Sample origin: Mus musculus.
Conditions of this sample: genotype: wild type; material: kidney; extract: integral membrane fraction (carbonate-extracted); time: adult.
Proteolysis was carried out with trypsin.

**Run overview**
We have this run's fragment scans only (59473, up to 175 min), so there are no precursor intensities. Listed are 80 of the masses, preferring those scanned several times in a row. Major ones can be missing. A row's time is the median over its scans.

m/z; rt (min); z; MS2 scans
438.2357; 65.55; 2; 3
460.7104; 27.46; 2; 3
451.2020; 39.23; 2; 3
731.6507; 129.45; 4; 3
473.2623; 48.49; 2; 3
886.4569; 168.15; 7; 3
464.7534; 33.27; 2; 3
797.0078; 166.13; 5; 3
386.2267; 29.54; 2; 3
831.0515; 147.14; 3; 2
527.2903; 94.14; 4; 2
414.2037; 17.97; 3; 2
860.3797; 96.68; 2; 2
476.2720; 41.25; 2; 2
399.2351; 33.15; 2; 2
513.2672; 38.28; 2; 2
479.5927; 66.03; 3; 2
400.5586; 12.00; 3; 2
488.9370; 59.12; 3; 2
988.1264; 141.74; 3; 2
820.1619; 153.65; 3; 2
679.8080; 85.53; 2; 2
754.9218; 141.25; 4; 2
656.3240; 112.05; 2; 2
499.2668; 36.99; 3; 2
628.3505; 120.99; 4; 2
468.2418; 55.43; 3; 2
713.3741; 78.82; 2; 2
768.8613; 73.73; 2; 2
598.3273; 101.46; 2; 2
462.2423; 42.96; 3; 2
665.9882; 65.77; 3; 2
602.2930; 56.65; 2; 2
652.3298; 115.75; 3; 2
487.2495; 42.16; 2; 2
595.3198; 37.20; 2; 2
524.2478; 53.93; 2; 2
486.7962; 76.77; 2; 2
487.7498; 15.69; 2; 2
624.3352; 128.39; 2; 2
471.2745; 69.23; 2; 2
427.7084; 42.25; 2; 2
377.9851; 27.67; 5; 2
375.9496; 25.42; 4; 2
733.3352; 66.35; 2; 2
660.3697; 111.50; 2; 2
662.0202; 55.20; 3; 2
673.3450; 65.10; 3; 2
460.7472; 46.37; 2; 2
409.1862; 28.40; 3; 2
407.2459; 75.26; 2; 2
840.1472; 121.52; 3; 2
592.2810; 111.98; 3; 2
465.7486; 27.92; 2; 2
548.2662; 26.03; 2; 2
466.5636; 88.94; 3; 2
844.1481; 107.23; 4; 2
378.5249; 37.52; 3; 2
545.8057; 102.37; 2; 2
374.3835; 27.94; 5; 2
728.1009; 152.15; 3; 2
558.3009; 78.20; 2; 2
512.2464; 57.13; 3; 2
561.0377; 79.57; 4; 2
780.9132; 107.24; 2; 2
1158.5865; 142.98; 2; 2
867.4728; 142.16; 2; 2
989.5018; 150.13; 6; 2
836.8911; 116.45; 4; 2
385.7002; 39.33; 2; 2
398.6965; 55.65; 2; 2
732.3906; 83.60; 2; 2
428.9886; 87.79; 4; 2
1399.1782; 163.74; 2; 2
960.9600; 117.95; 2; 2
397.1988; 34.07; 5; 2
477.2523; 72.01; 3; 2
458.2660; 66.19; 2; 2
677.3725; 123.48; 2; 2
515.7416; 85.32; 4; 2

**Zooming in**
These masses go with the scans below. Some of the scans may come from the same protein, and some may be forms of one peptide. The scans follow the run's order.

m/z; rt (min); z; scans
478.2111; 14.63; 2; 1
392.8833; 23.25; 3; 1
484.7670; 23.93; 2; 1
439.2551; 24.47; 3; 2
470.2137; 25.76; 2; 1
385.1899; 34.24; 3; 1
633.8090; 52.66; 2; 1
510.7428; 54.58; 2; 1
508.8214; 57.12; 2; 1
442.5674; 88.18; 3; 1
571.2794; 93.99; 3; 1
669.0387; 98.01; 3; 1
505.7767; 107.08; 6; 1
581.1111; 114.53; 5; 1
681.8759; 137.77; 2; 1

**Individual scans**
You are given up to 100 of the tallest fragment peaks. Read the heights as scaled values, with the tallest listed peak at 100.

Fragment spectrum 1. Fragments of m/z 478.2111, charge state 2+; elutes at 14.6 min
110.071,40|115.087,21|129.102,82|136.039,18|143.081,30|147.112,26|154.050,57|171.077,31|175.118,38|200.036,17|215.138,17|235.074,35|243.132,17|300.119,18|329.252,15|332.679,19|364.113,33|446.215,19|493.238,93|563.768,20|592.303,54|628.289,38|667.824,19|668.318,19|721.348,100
Marked peaks: 175.118 (y1 +R); 493.238 (y5); 592.303 (y6 +V); 721.348 (y7 +E); 235.074 (b2 +SM[Oxidation]); 364.113 (b3 +E); 171.077 (b2-CH4SO); 300.119 (b3-CH4SO)
Match: SM[Oxidation]EVGSSSR - 0.99
Protein: Unconventional myosin-VIIb (Myo7b, Q99MZ6)

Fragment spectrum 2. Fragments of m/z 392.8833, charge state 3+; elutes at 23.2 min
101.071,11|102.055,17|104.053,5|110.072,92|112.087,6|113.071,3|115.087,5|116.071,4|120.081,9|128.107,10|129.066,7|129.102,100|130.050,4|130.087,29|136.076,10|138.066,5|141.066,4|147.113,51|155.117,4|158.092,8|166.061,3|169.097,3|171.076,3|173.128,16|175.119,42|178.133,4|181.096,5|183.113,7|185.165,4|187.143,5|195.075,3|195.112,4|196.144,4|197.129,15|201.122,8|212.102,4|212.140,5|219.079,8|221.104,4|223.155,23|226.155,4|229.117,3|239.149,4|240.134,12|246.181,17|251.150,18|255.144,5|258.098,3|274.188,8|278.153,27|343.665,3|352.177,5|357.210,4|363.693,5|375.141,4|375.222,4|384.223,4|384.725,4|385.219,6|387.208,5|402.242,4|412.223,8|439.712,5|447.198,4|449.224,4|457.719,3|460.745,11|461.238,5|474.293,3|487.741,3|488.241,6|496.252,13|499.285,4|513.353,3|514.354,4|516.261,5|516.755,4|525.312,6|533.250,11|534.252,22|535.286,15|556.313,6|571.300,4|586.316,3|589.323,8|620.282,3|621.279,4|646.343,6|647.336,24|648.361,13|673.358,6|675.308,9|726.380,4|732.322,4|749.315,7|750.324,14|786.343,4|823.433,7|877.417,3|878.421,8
Marked peaks: 147.113 (y1 +K); 246.181 (y2 +V); 375.222 (y3 +E); 474.293 (y4 +V); 589.323 (y5 +D); 726.380 (y6 +H); 363.693 (y6++); 823.433 (y7 +P); 412.223 (y7++); 460.745 (y8++ +P); 352.177 (b6++); 129.102 (y1-H2O); 130.087 (y1-NH3); 357.210 (y3-H2O); 516.261 (y9-NH3++); 239.149 (b2-H2O); 240.134 (b2-NH3); 120.081 (b2-H2O++); 169.097 (b3-NH3++); 571.300 (b5-NH3); 343.665 (b6-NH3++); 457.719 (b8-NH3++); 387.208 (precursor-NH3+++); 447.198 (int(PPHD)); 675.308 (int(PPHDVE)); 101.071 (immonium Q); 102.055 (immonium E); 110.072 (immonium H)
Match: KQPPHDVEVK - 0.99
Protein: Unconventional myosin-VIIb (Myo7b, Q99MZ6)

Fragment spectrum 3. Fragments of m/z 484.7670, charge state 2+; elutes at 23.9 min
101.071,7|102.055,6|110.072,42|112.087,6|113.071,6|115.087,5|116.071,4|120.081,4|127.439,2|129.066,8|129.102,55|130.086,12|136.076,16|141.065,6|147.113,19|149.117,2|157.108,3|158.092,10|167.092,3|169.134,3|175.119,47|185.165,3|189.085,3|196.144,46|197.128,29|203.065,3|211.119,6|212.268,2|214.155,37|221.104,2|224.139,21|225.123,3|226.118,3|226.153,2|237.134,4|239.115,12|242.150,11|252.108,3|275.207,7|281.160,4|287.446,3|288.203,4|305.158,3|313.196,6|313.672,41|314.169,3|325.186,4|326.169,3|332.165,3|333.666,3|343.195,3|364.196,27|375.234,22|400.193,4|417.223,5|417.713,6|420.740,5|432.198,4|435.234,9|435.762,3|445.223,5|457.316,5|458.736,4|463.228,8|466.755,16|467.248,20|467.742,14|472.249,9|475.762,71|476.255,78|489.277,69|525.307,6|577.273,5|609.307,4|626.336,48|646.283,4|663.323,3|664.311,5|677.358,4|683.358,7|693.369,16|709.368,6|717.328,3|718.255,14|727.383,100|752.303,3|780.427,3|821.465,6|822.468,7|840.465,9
Marked peaks: 175.119 (y1 +R); 288.203 (y2 +I); 375.234 (y3 +S); 489.277 (y4 +N); 626.336 (y5 +H); 313.672 (y5++); 727.383 (y6 +T); 364.196 (y6++); 840.465 (y7 +L); 420.740 (y7++); 242.150 (b2 +QL); 343.195 (b3 +T); 157.108 (y1-H2O); 158.092 (y1-NH3); 472.249 (y4-NH3); 609.307 (y5-NH3); 305.158 (y5-NH3++); 709.368 (y6-H2O); 224.139 (b2-H2O); 225.123 (b2-NH3); 325.186 (b3-H2O); 326.169 (b3-NH3); 463.228 (b4-NH3); 577.273 (b5-NH3); 663.323 (b6-H2O); 664.311 (b6-NH3); 332.165 (b6-H2O++); 101.071 (a1); 214.155 (a2); 475.762 (precursor-H2O++); 476.255 (precursor-NH3++); 211.119 (int(TH-CO)); 221.104 (int(TH-H2O)); 239.115 (int(TH)); 252.108 (int(HN)); 110.072 (immonium H); 112.087 (immonium R-NH3)
Match: QLTHNSIR - 0.99
Protein: Unconventional myosin-VIIb (Myo7b, Q99MZ6)

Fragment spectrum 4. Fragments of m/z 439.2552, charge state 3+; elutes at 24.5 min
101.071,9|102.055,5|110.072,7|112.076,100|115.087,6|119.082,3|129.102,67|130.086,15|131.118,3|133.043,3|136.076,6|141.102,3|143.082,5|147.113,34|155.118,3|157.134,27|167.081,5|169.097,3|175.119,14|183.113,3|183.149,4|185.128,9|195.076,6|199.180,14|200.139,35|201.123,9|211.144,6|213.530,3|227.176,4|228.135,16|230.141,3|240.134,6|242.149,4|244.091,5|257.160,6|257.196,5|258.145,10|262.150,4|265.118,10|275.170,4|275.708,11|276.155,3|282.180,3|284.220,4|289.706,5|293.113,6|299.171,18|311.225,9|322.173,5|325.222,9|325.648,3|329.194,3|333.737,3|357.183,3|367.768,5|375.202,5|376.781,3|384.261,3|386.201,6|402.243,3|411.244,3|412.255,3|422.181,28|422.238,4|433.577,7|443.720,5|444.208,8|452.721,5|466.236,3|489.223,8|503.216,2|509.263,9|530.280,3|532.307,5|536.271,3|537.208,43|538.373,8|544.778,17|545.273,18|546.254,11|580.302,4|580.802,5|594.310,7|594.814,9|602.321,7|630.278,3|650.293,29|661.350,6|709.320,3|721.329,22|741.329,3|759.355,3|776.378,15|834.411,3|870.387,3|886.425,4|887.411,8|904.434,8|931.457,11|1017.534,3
Marked peaks: 175.119 (y1 +R); 262.150 (y2 +S); 422.181 (y3 +C[Carbamidomethyl]); 537.208 (y4 +D); 650.293 (y5 +L); 325.648 (y5++); 721.329 (y6 +A); 834.411 (y7 +L); 931.457 (y8 +P); 466.236 (y8++); 530.280 (y9++ +K); 257.196 (b2 +KK); 129.102 (b2++); 333.737 (b6++); 289.706 (b5-NH3++); 325.222 (b6-NH3++); 433.577 (precursor-NH3+++); 282.180 (int(PLA)); 133.043 (immonium C(cam))
Match: KKKPLALDC[Carbamidomethyl]SR - 0.99
Protein: Unconventional myosin-VIIb (Myo7b, Q99MZ6)

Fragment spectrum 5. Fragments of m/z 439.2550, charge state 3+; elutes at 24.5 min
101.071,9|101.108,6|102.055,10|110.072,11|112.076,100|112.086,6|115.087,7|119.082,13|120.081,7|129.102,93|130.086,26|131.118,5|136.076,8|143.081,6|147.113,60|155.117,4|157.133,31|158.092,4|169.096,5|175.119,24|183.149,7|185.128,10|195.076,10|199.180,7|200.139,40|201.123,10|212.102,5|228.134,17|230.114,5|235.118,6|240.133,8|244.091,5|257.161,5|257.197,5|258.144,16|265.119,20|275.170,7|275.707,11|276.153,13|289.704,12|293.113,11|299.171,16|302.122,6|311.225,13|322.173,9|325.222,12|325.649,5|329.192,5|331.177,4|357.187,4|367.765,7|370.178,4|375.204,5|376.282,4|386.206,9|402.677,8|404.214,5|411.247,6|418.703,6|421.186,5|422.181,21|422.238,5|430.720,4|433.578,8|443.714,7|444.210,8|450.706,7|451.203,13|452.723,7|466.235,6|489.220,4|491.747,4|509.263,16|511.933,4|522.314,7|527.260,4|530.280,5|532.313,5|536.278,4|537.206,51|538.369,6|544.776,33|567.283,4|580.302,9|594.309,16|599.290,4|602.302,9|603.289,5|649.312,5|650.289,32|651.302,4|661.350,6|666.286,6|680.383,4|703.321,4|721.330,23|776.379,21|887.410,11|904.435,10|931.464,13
The same precursor as scan 4 and at about the same time. The peaks in common include that scan's y3, y4, y5, y5++, y6, y8, y8++ and y9++.
Marked peaks: 175.119 (y1 +R); 422.181 (y3 +C[Carbamidomethyl]S); 537.206 (y4 +D); 650.289 (y5 +L); 325.649 (y5++); 721.330 (y6 +A); 931.464 (y8 +PL); 466.235 (y8++); 530.280 (y9++ +K); 257.197 (b2 +KK); 129.102 (b2++); 158.092 (y1-NH3); 703.321 (y6-H2O); 289.704 (b5-NH3++); 325.222 (b6-NH3++); 101.108 (a1); 433.578 (precursor-NH3+++); 112.086 (immonium R-NH3)
Match: KKKPLALDC[Carbamidomethyl]SR - 0.99
Protein: Unconventional myosin-VIIb (Myo7b, Q99MZ6)

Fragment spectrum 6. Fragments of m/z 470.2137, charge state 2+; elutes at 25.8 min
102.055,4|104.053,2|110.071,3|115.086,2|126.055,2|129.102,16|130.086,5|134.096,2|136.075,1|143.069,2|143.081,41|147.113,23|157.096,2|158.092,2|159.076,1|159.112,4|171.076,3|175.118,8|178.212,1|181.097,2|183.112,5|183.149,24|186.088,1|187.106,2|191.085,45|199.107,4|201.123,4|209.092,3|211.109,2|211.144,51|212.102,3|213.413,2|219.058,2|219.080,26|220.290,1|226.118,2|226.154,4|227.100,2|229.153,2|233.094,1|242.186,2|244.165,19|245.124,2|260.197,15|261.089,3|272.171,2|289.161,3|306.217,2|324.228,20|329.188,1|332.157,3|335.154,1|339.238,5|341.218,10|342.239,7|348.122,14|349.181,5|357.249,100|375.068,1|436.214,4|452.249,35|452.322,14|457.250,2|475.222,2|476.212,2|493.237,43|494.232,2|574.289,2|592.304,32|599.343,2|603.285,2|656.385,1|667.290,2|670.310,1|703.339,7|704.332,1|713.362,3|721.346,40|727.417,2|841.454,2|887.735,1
Relative to scan 1, this peptide measures about 15.99 Da lighter. Shared peaks include scan 1's y1, y5, y6 and y7. Moved by the same mass: that scan's b2 to 219.080, b3 to 348.122.
Marked peaks: 175.118 (y1 +R); 349.181 (y3 +SS); 436.214 (y4 +S); 493.237 (y5 +G); 592.304 (y6 +V); 721.346 (y7 +E); 219.080 (b2 +SM); 348.122 (b3 +E); 158.092 (y1-NH3); 245.124 (y2-NH3); 332.157 (y3-NH3); 475.222 (y5-H2O); 476.212 (y5-NH3); 574.289 (y6-H2O); 703.339 (y7-H2O); 191.085 (a2); 102.055 (immonium E); 104.053 (immonium M)
Match: SMEVGSSSR - 0.99
Protein: Unconventional myosin-VIIb (Myo7b, Q99MZ6)

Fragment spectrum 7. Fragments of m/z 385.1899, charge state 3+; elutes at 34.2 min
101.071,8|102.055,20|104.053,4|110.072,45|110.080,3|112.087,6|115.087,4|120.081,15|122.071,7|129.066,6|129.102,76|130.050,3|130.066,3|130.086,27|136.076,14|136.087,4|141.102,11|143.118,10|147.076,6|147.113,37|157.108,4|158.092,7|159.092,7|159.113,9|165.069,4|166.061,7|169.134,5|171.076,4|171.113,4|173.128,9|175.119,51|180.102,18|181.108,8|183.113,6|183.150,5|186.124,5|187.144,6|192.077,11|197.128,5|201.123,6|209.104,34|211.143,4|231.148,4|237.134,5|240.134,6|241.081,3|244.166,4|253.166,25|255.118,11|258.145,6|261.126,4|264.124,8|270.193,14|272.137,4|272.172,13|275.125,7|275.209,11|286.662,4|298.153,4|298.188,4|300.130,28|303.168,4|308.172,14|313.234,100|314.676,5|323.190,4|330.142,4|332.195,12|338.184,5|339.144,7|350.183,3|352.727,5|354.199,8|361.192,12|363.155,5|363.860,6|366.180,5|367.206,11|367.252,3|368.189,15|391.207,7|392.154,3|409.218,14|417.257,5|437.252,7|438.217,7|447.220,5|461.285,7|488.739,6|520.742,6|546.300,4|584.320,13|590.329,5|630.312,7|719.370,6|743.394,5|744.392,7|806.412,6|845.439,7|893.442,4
Marked peaks: 147.113 (y1 +K); 275.209 (y2 +K); 461.285 (y3 +W); 231.148 (y3++); 590.329 (y4 +E); 719.370 (y5 +E); 806.412 (y6 +S); 893.442 (y7 +S); 447.220 (y7++); 520.742 (y8++ +M[Oxidation]); 261.126 (b2 +LM[Oxidation]); 129.102 (y1-H2O); 130.086 (y1-NH3); 286.662 (y4-H2O++); 438.217 (y7-H2O++); 488.739 (y8-CH4SO++); 197.128 (b2-CH4SO); 330.142 (b3-H2O); 363.860 (precursor-CH4SO+++); 102.055 (immonium E); 104.053 (immonium M); 159.092 (immonium W)
Match: LM[Oxidation]SSEEWKK - 0.90
Protein: Unconventional myosin-VIIb (Myo7b, Q99MZ6)

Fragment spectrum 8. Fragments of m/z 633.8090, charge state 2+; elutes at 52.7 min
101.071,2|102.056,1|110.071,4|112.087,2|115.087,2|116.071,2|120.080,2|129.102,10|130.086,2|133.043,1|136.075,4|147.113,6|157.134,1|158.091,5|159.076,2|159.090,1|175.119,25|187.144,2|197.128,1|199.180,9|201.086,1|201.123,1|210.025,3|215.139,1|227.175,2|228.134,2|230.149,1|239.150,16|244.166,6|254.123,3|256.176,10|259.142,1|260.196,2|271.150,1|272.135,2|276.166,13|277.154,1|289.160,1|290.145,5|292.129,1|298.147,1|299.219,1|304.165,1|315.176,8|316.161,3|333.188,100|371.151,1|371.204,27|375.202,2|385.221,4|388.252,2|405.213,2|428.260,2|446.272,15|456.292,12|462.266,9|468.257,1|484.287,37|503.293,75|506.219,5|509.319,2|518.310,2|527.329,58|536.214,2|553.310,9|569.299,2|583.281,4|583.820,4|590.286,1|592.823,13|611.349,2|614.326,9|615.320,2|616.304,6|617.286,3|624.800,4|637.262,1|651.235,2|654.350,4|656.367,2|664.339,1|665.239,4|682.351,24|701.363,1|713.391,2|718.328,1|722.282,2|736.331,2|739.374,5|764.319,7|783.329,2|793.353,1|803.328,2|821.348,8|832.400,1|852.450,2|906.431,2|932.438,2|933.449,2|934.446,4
Marked peaks: 175.119 (y1 +R); 276.166 (y2 +T); 333.188 (y3 +G); 446.272 (y4 +I); 503.293 (y5 +G); 783.329 (y7 +C[Trioxidation]E); 506.219 (y9++ +DL); 256.176 (b2 +VR); 371.204 (b3 +D); 484.287 (b4 +L); 764.319 (b6 +C[Trioxidation]E); 821.348 (b7 +G); 158.091 (y1-NH3); 259.142 (y2-NH3); 315.176 (y3-H2O); 316.161 (y3-NH3); 428.260 (y4-H2O); 614.326 (y6-H2O); 239.150 (b2-NH3); 803.328 (b7-H2O); 456.292 (a4); 736.331 (a6); 793.353 (a7); 624.800 (precursor-H2O++); 159.076 (int(GT)); 228.134 (int(GIG)); 272.135 (int(RD)); 385.221 (int(RDL)); 536.214 (int(RDLC[Trioxidation])); 102.056 (immonium E); 112.087 (immonium R-NH3)
Match: VRDLC[Trioxidation]EGIGTR - 0.90
Protein: Unconventional myosin-VIIb (Myo7b, Q99MZ6)

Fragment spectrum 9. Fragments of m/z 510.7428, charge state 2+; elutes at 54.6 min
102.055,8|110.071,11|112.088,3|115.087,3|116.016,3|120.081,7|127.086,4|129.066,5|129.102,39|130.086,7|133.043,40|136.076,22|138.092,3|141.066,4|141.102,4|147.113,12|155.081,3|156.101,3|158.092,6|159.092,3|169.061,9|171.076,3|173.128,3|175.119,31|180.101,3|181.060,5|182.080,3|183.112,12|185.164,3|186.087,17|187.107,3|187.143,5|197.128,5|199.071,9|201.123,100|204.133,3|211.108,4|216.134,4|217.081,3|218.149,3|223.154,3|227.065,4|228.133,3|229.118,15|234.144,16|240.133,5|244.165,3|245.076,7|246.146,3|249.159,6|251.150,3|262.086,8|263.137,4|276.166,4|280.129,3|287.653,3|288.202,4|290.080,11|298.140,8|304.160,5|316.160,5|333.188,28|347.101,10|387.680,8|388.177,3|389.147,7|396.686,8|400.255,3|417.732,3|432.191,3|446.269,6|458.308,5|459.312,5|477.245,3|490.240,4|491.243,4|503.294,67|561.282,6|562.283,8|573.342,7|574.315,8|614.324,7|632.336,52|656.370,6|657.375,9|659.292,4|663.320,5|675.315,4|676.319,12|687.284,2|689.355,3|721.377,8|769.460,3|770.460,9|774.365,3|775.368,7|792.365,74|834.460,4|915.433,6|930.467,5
Relative to scan 8, the neutral mass is about 246.13 Da lighter. Recurring here: scan 8's y1, y2, y3, y4 and y5.
Marked peaks: 175.119 (y1 +R); 276.166 (y2 +T); 333.188 (y3 +G); 446.269 (y4 +I); 503.294 (y5 +G); 632.336 (y6 +E); 792.365 (y7 +C[Carbamidomethyl]); 396.686 (y7++); 229.118 (b2 +DL); 389.147 (b3 +C[Carbamidomethyl]); 158.092 (y1-NH3); 316.160 (y3-NH3); 614.324 (y6-H2O); 387.680 (y7-H2O++); 388.177 (y7-NH3++); 211.108 (b2-H2O); 201.123 (a2); 228.133 (int(GIG)); 262.086 (int(C[Carbamidomethyl]E-CO)); 290.080 (int(C[Carbamidomethyl]E)); 347.101 (int(C[Carbamidomethyl]EG)); 102.055 (immonium E); 112.088 (immonium R-NH3); 133.043 (immonium C(cam))
Match: DLC[Carbamidomethyl]EGIGTR - 0.99
Protein: Unconventional myosin-VIIb (Myo7b, Q99MZ6)

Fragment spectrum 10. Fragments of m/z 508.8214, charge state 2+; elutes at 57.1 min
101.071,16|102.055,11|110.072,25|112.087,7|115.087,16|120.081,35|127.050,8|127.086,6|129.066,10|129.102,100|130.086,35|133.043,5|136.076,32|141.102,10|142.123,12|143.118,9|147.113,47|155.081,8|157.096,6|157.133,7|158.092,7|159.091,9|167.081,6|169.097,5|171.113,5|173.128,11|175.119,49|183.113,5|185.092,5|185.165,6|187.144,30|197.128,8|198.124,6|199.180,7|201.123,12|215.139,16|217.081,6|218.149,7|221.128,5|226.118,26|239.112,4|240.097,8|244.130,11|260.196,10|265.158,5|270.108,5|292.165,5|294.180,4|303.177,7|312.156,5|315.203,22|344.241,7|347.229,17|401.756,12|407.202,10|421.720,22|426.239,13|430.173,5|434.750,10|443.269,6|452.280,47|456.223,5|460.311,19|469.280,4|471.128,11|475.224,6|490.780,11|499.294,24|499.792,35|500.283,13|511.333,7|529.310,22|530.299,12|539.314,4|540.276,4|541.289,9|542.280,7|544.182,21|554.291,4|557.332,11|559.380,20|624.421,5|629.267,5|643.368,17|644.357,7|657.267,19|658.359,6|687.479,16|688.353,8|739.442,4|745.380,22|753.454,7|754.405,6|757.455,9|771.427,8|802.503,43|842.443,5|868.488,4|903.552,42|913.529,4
Marked peaks: 147.113 (y1 +K); 260.196 (y2 +L); 347.229 (y3 +S); 460.311 (y4 +I); 559.380 (y5 +V); 687.479 (y6 +K); 344.241 (y6++); 802.503 (y7 +D); 401.756 (y7++); 903.552 (y8 +T); 452.280 (y8++); 215.139 (b2 +IT); 557.332 (b5 +DKV); 757.455 (b7 +IS); 129.102 (y1-H2O); 130.086 (y1-NH3); 443.269 (y8-H2O++); 197.128 (b2-H2O); 312.156 (b3-H2O); 539.314 (b5-H2O); 739.442 (b7-H2O); 187.144 (a2)
Match: ITDKVISLK - 0.99
Protein: Unconventional myosin-VIIb (Myo7b, Q99MZ6)

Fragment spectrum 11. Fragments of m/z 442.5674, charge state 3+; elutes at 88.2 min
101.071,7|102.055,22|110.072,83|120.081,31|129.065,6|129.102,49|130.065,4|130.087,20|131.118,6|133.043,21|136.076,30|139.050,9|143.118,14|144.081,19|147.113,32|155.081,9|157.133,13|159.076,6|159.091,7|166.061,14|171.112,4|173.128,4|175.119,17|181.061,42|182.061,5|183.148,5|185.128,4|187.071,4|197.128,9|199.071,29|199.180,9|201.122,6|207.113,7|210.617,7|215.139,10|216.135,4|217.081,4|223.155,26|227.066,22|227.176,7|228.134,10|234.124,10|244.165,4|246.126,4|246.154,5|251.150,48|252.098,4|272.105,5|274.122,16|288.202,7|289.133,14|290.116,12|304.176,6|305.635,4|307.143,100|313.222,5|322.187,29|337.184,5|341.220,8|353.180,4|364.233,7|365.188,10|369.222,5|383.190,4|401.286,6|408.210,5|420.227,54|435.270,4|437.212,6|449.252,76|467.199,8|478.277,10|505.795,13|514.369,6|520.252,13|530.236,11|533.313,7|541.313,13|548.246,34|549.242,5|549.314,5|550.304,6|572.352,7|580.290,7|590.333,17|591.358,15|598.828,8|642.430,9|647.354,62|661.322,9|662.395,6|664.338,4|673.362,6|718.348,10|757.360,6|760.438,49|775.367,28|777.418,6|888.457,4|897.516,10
Marked peaks: 147.113 (y1 +K); 307.143 (y2 +C[Carbamidomethyl]); 420.227 (y3 +I); 210.617 (y3++); 533.313 (y4 +L); 590.333 (y5 +G); 647.354 (y6 +G); 760.438 (y7 +L); 449.252 (y8++ +H); 505.795 (y9++ +I); 541.313 (y10++ +A); 598.828 (y11++ +D); 129.102 (y1-H2O); 130.087 (y1-NH3); 289.133 (y2-H2O); 290.116 (y2-NH3); 227.066 (b2-H2O); 548.246 (b5-H2O); 718.348 (b7-H2O); 775.367 (b8-H2O); 888.457 (b9-H2O); 102.055 (a1); 217.081 (a2); 143.118 (int(LG-CO)); 157.133 (int(AI-CO)); 159.076 (int(DA-CO)); 171.112 (int(LG)); 185.128 (int(AI)); 187.071 (int(DA)); 199.180 (int(LI-CO)); 223.155 (int(IH-CO)); 227.176 (int(LI)); 228.134 (int(LGG)); 246.126 (int(IC[Carbamidomethyl]-CO)); 251.150 (int(IH)); 274.122 (int(IC[Carbamidomethyl])); 322.187 (int(AIH)); 341.220 (int(LGGL)); 364.233 (int(IHL)); 435.270 (int(AIHL)); 437.212 (int(DAIH)); 110.072 (immonium H); 133.043 (immonium C(cam))
Match: EDAIHLGGLIC[Carbamidomethyl]K - 0.99
Protein: Unconventional myosin-VIIb (Myo7b, Q99MZ6)

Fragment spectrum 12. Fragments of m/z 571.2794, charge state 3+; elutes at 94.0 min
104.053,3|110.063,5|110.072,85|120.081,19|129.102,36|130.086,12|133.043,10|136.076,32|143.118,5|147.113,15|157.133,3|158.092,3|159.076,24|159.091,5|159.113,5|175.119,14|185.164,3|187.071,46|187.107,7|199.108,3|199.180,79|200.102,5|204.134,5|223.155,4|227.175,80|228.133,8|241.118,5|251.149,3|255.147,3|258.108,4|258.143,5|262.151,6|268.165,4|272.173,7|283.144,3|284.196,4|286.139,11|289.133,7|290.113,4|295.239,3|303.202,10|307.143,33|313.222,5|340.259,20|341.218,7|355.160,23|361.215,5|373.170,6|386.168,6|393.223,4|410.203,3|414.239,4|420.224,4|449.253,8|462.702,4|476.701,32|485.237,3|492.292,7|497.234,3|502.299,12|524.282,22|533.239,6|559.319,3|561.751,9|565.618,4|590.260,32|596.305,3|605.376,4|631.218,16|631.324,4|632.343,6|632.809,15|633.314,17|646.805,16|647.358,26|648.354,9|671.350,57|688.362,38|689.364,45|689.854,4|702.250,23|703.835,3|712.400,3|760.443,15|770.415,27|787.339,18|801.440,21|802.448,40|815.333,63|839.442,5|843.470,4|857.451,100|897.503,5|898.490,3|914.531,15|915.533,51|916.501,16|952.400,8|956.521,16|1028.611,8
Compared with scan 11, the neutral mass is about 386.14 Da heavier. The peaks in common include scan 11's y1, y2, y3, y6, y7 and y8++.
Marked peaks: 147.113 (y1 +K); 307.143 (y2 +C[Carbamidomethyl]); 420.224 (y3 +I); 647.358 (y6 +GGL); 760.443 (y7 +L); 897.503 (y8 +H); 449.253 (y8++); 631.218 (b5); 702.250 (b6 +A); 815.333 (b7 +I); 952.400 (b8 +H); 476.701 (b8++); 533.239 (b9++ +L); 561.751 (b10++ +G); 590.260 (b11++ +G); 646.805 (b12++ +L); 129.102 (y1-H2O); 130.086 (y1-NH3); 289.133 (y2-H2O); 290.113 (y2-NH3); 787.339 (a7); 228.133 (int(LGG)); 284.196 (int(GLI)); 341.218 (int(LGGL)); 110.072 (immonium H); 133.043 (immonium C(cam))
Match: C[Pyro-carbamidomethyl]SREDAIHLGGLIC[Carbamidomethyl]K - 0.70
Protein: Unconventional myosin-VIIb (Myo7b, Q99MZ6), if the peptide is right

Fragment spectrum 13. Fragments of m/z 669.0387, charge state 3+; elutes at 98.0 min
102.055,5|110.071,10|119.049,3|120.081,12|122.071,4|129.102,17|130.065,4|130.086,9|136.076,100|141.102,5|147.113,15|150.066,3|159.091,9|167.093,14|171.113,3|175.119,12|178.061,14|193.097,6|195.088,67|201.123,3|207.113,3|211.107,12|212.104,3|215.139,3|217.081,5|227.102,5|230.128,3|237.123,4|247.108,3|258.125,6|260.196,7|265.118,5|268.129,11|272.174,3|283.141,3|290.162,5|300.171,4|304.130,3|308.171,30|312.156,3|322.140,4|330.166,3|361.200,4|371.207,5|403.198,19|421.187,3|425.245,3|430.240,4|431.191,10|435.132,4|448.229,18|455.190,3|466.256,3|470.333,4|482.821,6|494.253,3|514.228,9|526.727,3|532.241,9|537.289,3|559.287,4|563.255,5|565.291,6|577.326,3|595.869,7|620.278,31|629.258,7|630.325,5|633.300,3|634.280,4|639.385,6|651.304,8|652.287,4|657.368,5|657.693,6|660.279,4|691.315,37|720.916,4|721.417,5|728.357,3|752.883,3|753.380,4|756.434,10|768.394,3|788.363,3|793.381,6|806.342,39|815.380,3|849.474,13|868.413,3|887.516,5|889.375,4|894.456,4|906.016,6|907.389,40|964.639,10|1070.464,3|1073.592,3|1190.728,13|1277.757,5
Marked peaks: 147.113 (y1 +K); 260.196 (y2 +L); 470.333 (y4 +PL); 964.639 (y8); 482.821 (y8++); 1190.728 (y10 +PE); 595.869 (y10++); 1277.757 (y11 +S); 639.385 (y11++); 720.916 (y12++ +Y); 756.434 (y13++ +A); 849.474 (y14++ +W); 906.016 (y15++ +L); 195.088 (b2 +GH); 308.171 (b3 +L); 494.253 (b4 +W); 565.291 (b5 +A); 728.357 (b6 +Y); 815.380 (b7 +S); 768.394 (b13++); 129.102 (y1-H2O); 130.086 (y1-NH3); 290.162 (b3-H2O); 167.093 (a2); 466.256 (a4); 227.102 (int(PE)); 230.128 (int(WA-CO)); 258.125 (int(WA)); 272.174 (int(LW-CO)); 300.171 (int(LW)); 304.130 (int(AYS-H2O)); 322.140 (int(AYS)); 371.207 (int(LWA)); 421.187 (int(WAY)); 102.055 (immonium E); 110.071 (immonium H); 136.076 (immonium Y); 159.091 (immonium W); 721.417 (y12++ isotope)
Match: GHLWAYSPEPLRQPLLK - 0.99
Protein: Unconventional myosin-VIIb (Myo7b, Q99MZ6)

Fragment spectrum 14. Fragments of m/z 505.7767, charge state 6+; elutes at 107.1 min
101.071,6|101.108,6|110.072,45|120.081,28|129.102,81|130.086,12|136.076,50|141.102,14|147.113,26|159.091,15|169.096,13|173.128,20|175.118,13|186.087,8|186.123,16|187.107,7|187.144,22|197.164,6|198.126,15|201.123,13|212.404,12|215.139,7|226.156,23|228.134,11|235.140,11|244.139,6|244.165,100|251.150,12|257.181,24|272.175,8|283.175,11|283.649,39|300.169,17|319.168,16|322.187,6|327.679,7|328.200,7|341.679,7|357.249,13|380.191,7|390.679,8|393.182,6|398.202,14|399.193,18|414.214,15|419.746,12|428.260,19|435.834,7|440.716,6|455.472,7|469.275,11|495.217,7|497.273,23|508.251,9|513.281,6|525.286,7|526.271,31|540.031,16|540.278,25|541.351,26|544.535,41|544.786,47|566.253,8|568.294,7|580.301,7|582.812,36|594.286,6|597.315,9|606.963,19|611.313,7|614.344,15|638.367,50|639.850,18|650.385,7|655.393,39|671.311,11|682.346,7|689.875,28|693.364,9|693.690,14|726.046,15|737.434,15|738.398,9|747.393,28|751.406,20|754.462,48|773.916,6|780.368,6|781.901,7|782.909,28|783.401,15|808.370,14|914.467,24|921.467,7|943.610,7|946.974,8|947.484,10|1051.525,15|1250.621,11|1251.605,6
Marked peaks: 147.113 (y1 +K); 244.165 (y2 +P); 357.249 (y3 +L); 614.344 (y5 +QE); 751.406 (y6 +H); 914.467 (y7 +Y); 1051.525 (y8 +H); 526.271 (y8++); 582.812 (y9++ +L); 689.875 (y11++ +TI); 747.393 (y12++ +D); 782.909 (y13++ +A); 946.974 (y16++ +DVN); 693.364 (y18+++ +GK); 428.260 (b3 +KLW); 541.351 (b4 +L); 655.393 (b5 +N); 328.200 (b5++); 754.462 (b6 +V); 129.102 (y1-H2O); 130.086 (y1-NH3); 226.156 (y2-H2O); 235.140 (y4-NH3++); 597.315 (y5-NH3); 738.398 (y12-H2O++); 773.916 (y13-H2O++); 638.367 (b5-NH3); 737.434 (b6-NH3); 419.746 (b7-NH3++); 101.108 (a1); 173.128 (int(VT-CO)); 186.087 (int(NA)); 186.123 (int(GK)); 187.144 (int(TI-CO)); 201.123 (int(VT)); 215.139 (int(TI)); 228.134 (int(LN)); 251.150 (int(LH)); 272.175 (int(LW-CO)); 283.175 (int(PGK)); 300.169 (int(LW)); 398.202 (int(PGKD)); 414.214 (int(WLN)); 497.273 (int(PGKDV)); 508.251 (int(HQEL)); 513.281 (int(WLNV)); 611.313 (int(PGKDVN)); 101.071 (immonium Q); 110.072 (immonium H); 136.076 (immonium Y); 159.091 (immonium W); 947.484 (y16++ isotope)
Match: KLWLNVTPGKDVNADTILHYHQELPK - 0.99
Protein: Unconventional myosin-VIIb (Myo7b, Q99MZ6)

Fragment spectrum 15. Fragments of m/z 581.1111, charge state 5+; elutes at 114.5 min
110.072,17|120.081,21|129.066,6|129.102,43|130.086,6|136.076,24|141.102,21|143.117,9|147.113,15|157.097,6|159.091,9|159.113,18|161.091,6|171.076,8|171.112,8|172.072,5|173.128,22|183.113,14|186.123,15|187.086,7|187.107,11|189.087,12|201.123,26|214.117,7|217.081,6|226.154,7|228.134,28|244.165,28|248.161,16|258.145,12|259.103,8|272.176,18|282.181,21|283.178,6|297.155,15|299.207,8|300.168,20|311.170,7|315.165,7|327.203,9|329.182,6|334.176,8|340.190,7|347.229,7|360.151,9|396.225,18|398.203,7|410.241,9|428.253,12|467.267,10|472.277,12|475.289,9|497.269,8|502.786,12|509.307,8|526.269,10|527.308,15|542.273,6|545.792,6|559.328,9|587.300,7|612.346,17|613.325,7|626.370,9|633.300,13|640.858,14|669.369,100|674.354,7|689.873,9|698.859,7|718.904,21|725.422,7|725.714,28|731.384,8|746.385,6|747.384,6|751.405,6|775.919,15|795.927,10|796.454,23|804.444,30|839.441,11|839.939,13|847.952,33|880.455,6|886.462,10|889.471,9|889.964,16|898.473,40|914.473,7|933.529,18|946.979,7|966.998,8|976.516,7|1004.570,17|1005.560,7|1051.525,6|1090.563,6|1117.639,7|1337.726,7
Compared with scan 14, this peptide measures about 128.10 Da lighter. Shared peaks include that scan's y2, y6, y7, y8, y8++, y11++, y12++ and y16++. Shifted by that mass: scan 14's b3 to 300.168 (b2 here), b5 to 527.308 (b4 here), b6 to 626.370 (b5 here).
Marked peaks: 147.113 (y1 +K); 244.165 (y2 +P); 751.405 (y6); 914.473 (y7 +Y); 1051.525 (y8 +H); 526.269 (y8++); 689.873 (y11++ +TIL); 747.384 (y12++ +D); 839.939 (y14++ +NA); 889.471 (y15++ +V); 946.979 (y16++ +D); 674.354 (y17+++ +K); 725.714 (y19+++ +PG); 300.168 (b2 +LW); 527.308 (b4 +LN); 626.370 (b5 +V); 612.346 (b11++); 1337.726 (b12 +N); 669.369 (b12++); 129.102 (y1-H2O); 130.086 (y1-NH3); 226.154 (y2-H2O); 880.455 (y15-H2O++); 272.176 (a2); 283.178 (int(PGK)); 297.155 (int(NVT-H2O)); 315.165 (int(NVT)); 327.203 (int(LNV)); 398.203 (int(PGKD)); 497.269 (int(PGKDV)); 110.072 (immonium H); 136.076 (immonium Y); 159.091 (immonium W)
Match: LWLNVTPGKDVNADTILHYHQELPK - 0.99
Protein: Unconventional myosin-VIIb (Myo7b, Q99MZ6)
Probable co-eluting peptide: ISVAGVTSGNVGYLAHAIHQVTK (4+), giving 201.123 (b2); 248.161 (y2); 347.229 (y3); 428.253 (b5); 475.289 (y4); 886.462 (b10); 933.529 (y8); 1004.570 (y9)

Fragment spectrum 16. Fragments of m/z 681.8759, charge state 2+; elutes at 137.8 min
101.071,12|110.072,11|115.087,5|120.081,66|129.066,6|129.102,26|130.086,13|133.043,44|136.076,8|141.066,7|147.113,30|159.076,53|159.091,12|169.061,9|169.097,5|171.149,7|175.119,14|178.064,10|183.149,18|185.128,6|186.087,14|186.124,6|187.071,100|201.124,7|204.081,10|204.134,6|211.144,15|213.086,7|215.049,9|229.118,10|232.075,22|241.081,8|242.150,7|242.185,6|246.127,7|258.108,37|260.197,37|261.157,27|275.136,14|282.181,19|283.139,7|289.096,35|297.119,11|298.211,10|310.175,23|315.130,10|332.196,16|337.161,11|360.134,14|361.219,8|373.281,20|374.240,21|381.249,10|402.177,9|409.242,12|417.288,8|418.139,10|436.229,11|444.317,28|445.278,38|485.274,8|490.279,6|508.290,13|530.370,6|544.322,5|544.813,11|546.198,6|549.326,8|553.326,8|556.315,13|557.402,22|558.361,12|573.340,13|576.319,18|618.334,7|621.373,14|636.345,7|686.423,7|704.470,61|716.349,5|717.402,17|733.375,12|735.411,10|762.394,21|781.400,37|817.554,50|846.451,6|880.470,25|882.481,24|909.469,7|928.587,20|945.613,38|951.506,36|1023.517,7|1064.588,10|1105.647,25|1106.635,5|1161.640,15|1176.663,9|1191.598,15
Marked peaks: 147.113 (y1 +K); 260.197 (y2 +L); 373.281 (y3 +I); 444.317 (y4 +A); 557.402 (y5 +L); 704.470 (y6 +F); 817.554 (y7 +I); 945.613 (y8 +Q); 1105.647 (y9 +C[Carbamidomethyl]); 553.326 (y9++); 187.071 (b2 +DA); 258.108 (b3 +A); 418.139 (b4 +C[Carbamidomethyl]); 546.198 (b5 +Q); 129.102 (y1-H2O); 130.086 (y1-NH3); 242.185 (y2-H2O); 928.587 (y8-NH3); 544.813 (y9-NH3++); 169.061 (b2-H2O); 159.076 (a2); 298.211 (int(LAI)); 332.196 (int(FLA)); 360.134 (int(AC[Carbamidomethyl]Q)); 445.278 (int(IFLA)); 101.071 (immonium Q); 120.081 (immonium F); 133.043 (immonium C(cam))
Match: DAAC[Carbamidomethyl]QIFLAILK - 0.99
Protein: Unconventional myosin-VIIb (Myo7b, Q99MZ6)

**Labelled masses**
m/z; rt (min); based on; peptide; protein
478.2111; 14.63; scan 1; SM[Oxidation]EVGSSSR; Myo7b
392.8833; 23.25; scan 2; KQPPHDVEVK; Myo7b
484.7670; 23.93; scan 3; QLTHNSIR; Myo7b
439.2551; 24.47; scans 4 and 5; KKKPLALDC[Carbamidomethyl]SR; Myo7b
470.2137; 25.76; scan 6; SMEVGSSSR; Myo7b
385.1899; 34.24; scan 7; LM[Oxidation]SSEEWKK; Myo7b
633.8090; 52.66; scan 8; VRDLC[Trioxidation]EGIGTR; Myo7b
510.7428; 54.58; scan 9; DLC[Carbamidomethyl]EGIGTR; Myo7b
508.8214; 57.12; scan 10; ITDKVISLK; Myo7b
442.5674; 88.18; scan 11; EDAIHLGGLIC[Carbamidomethyl]K; Myo7b
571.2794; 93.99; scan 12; C[Pyro-carbamidomethyl]SREDAIHLGGLIC[Carbamidomethyl]K (uncertain); Myo7b, if the peptide is right
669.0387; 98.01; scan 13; GHLWAYSPEPLRQPLLK; Myo7b
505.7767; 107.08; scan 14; KLWLNVTPGKDVNADTILHYHQELPK; Myo7b
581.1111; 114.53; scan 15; LWLNVTPGKDVNADTILHYHQELPK; Myo7b
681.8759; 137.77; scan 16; DAAC[Carbamidomethyl]QIFLAILK; Myo7b

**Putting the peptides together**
- Scans 1, 2, 3, 4, 5, 6, 7, 8, 9, 10, 11, 13, 14, 15 and 16: 13 peptides of Unconventional myosin-VIIb (Myo7b, Q99MZ6). These scans cover residues 1636-1652, 1662-1673, 1714-1721, 1756-1766, 1778-1787, 1809-1828, 1843-1851, 1890-1915, 1926-1937 and 1965-1973 of its 2113 residues. Scan 12 may belong here too.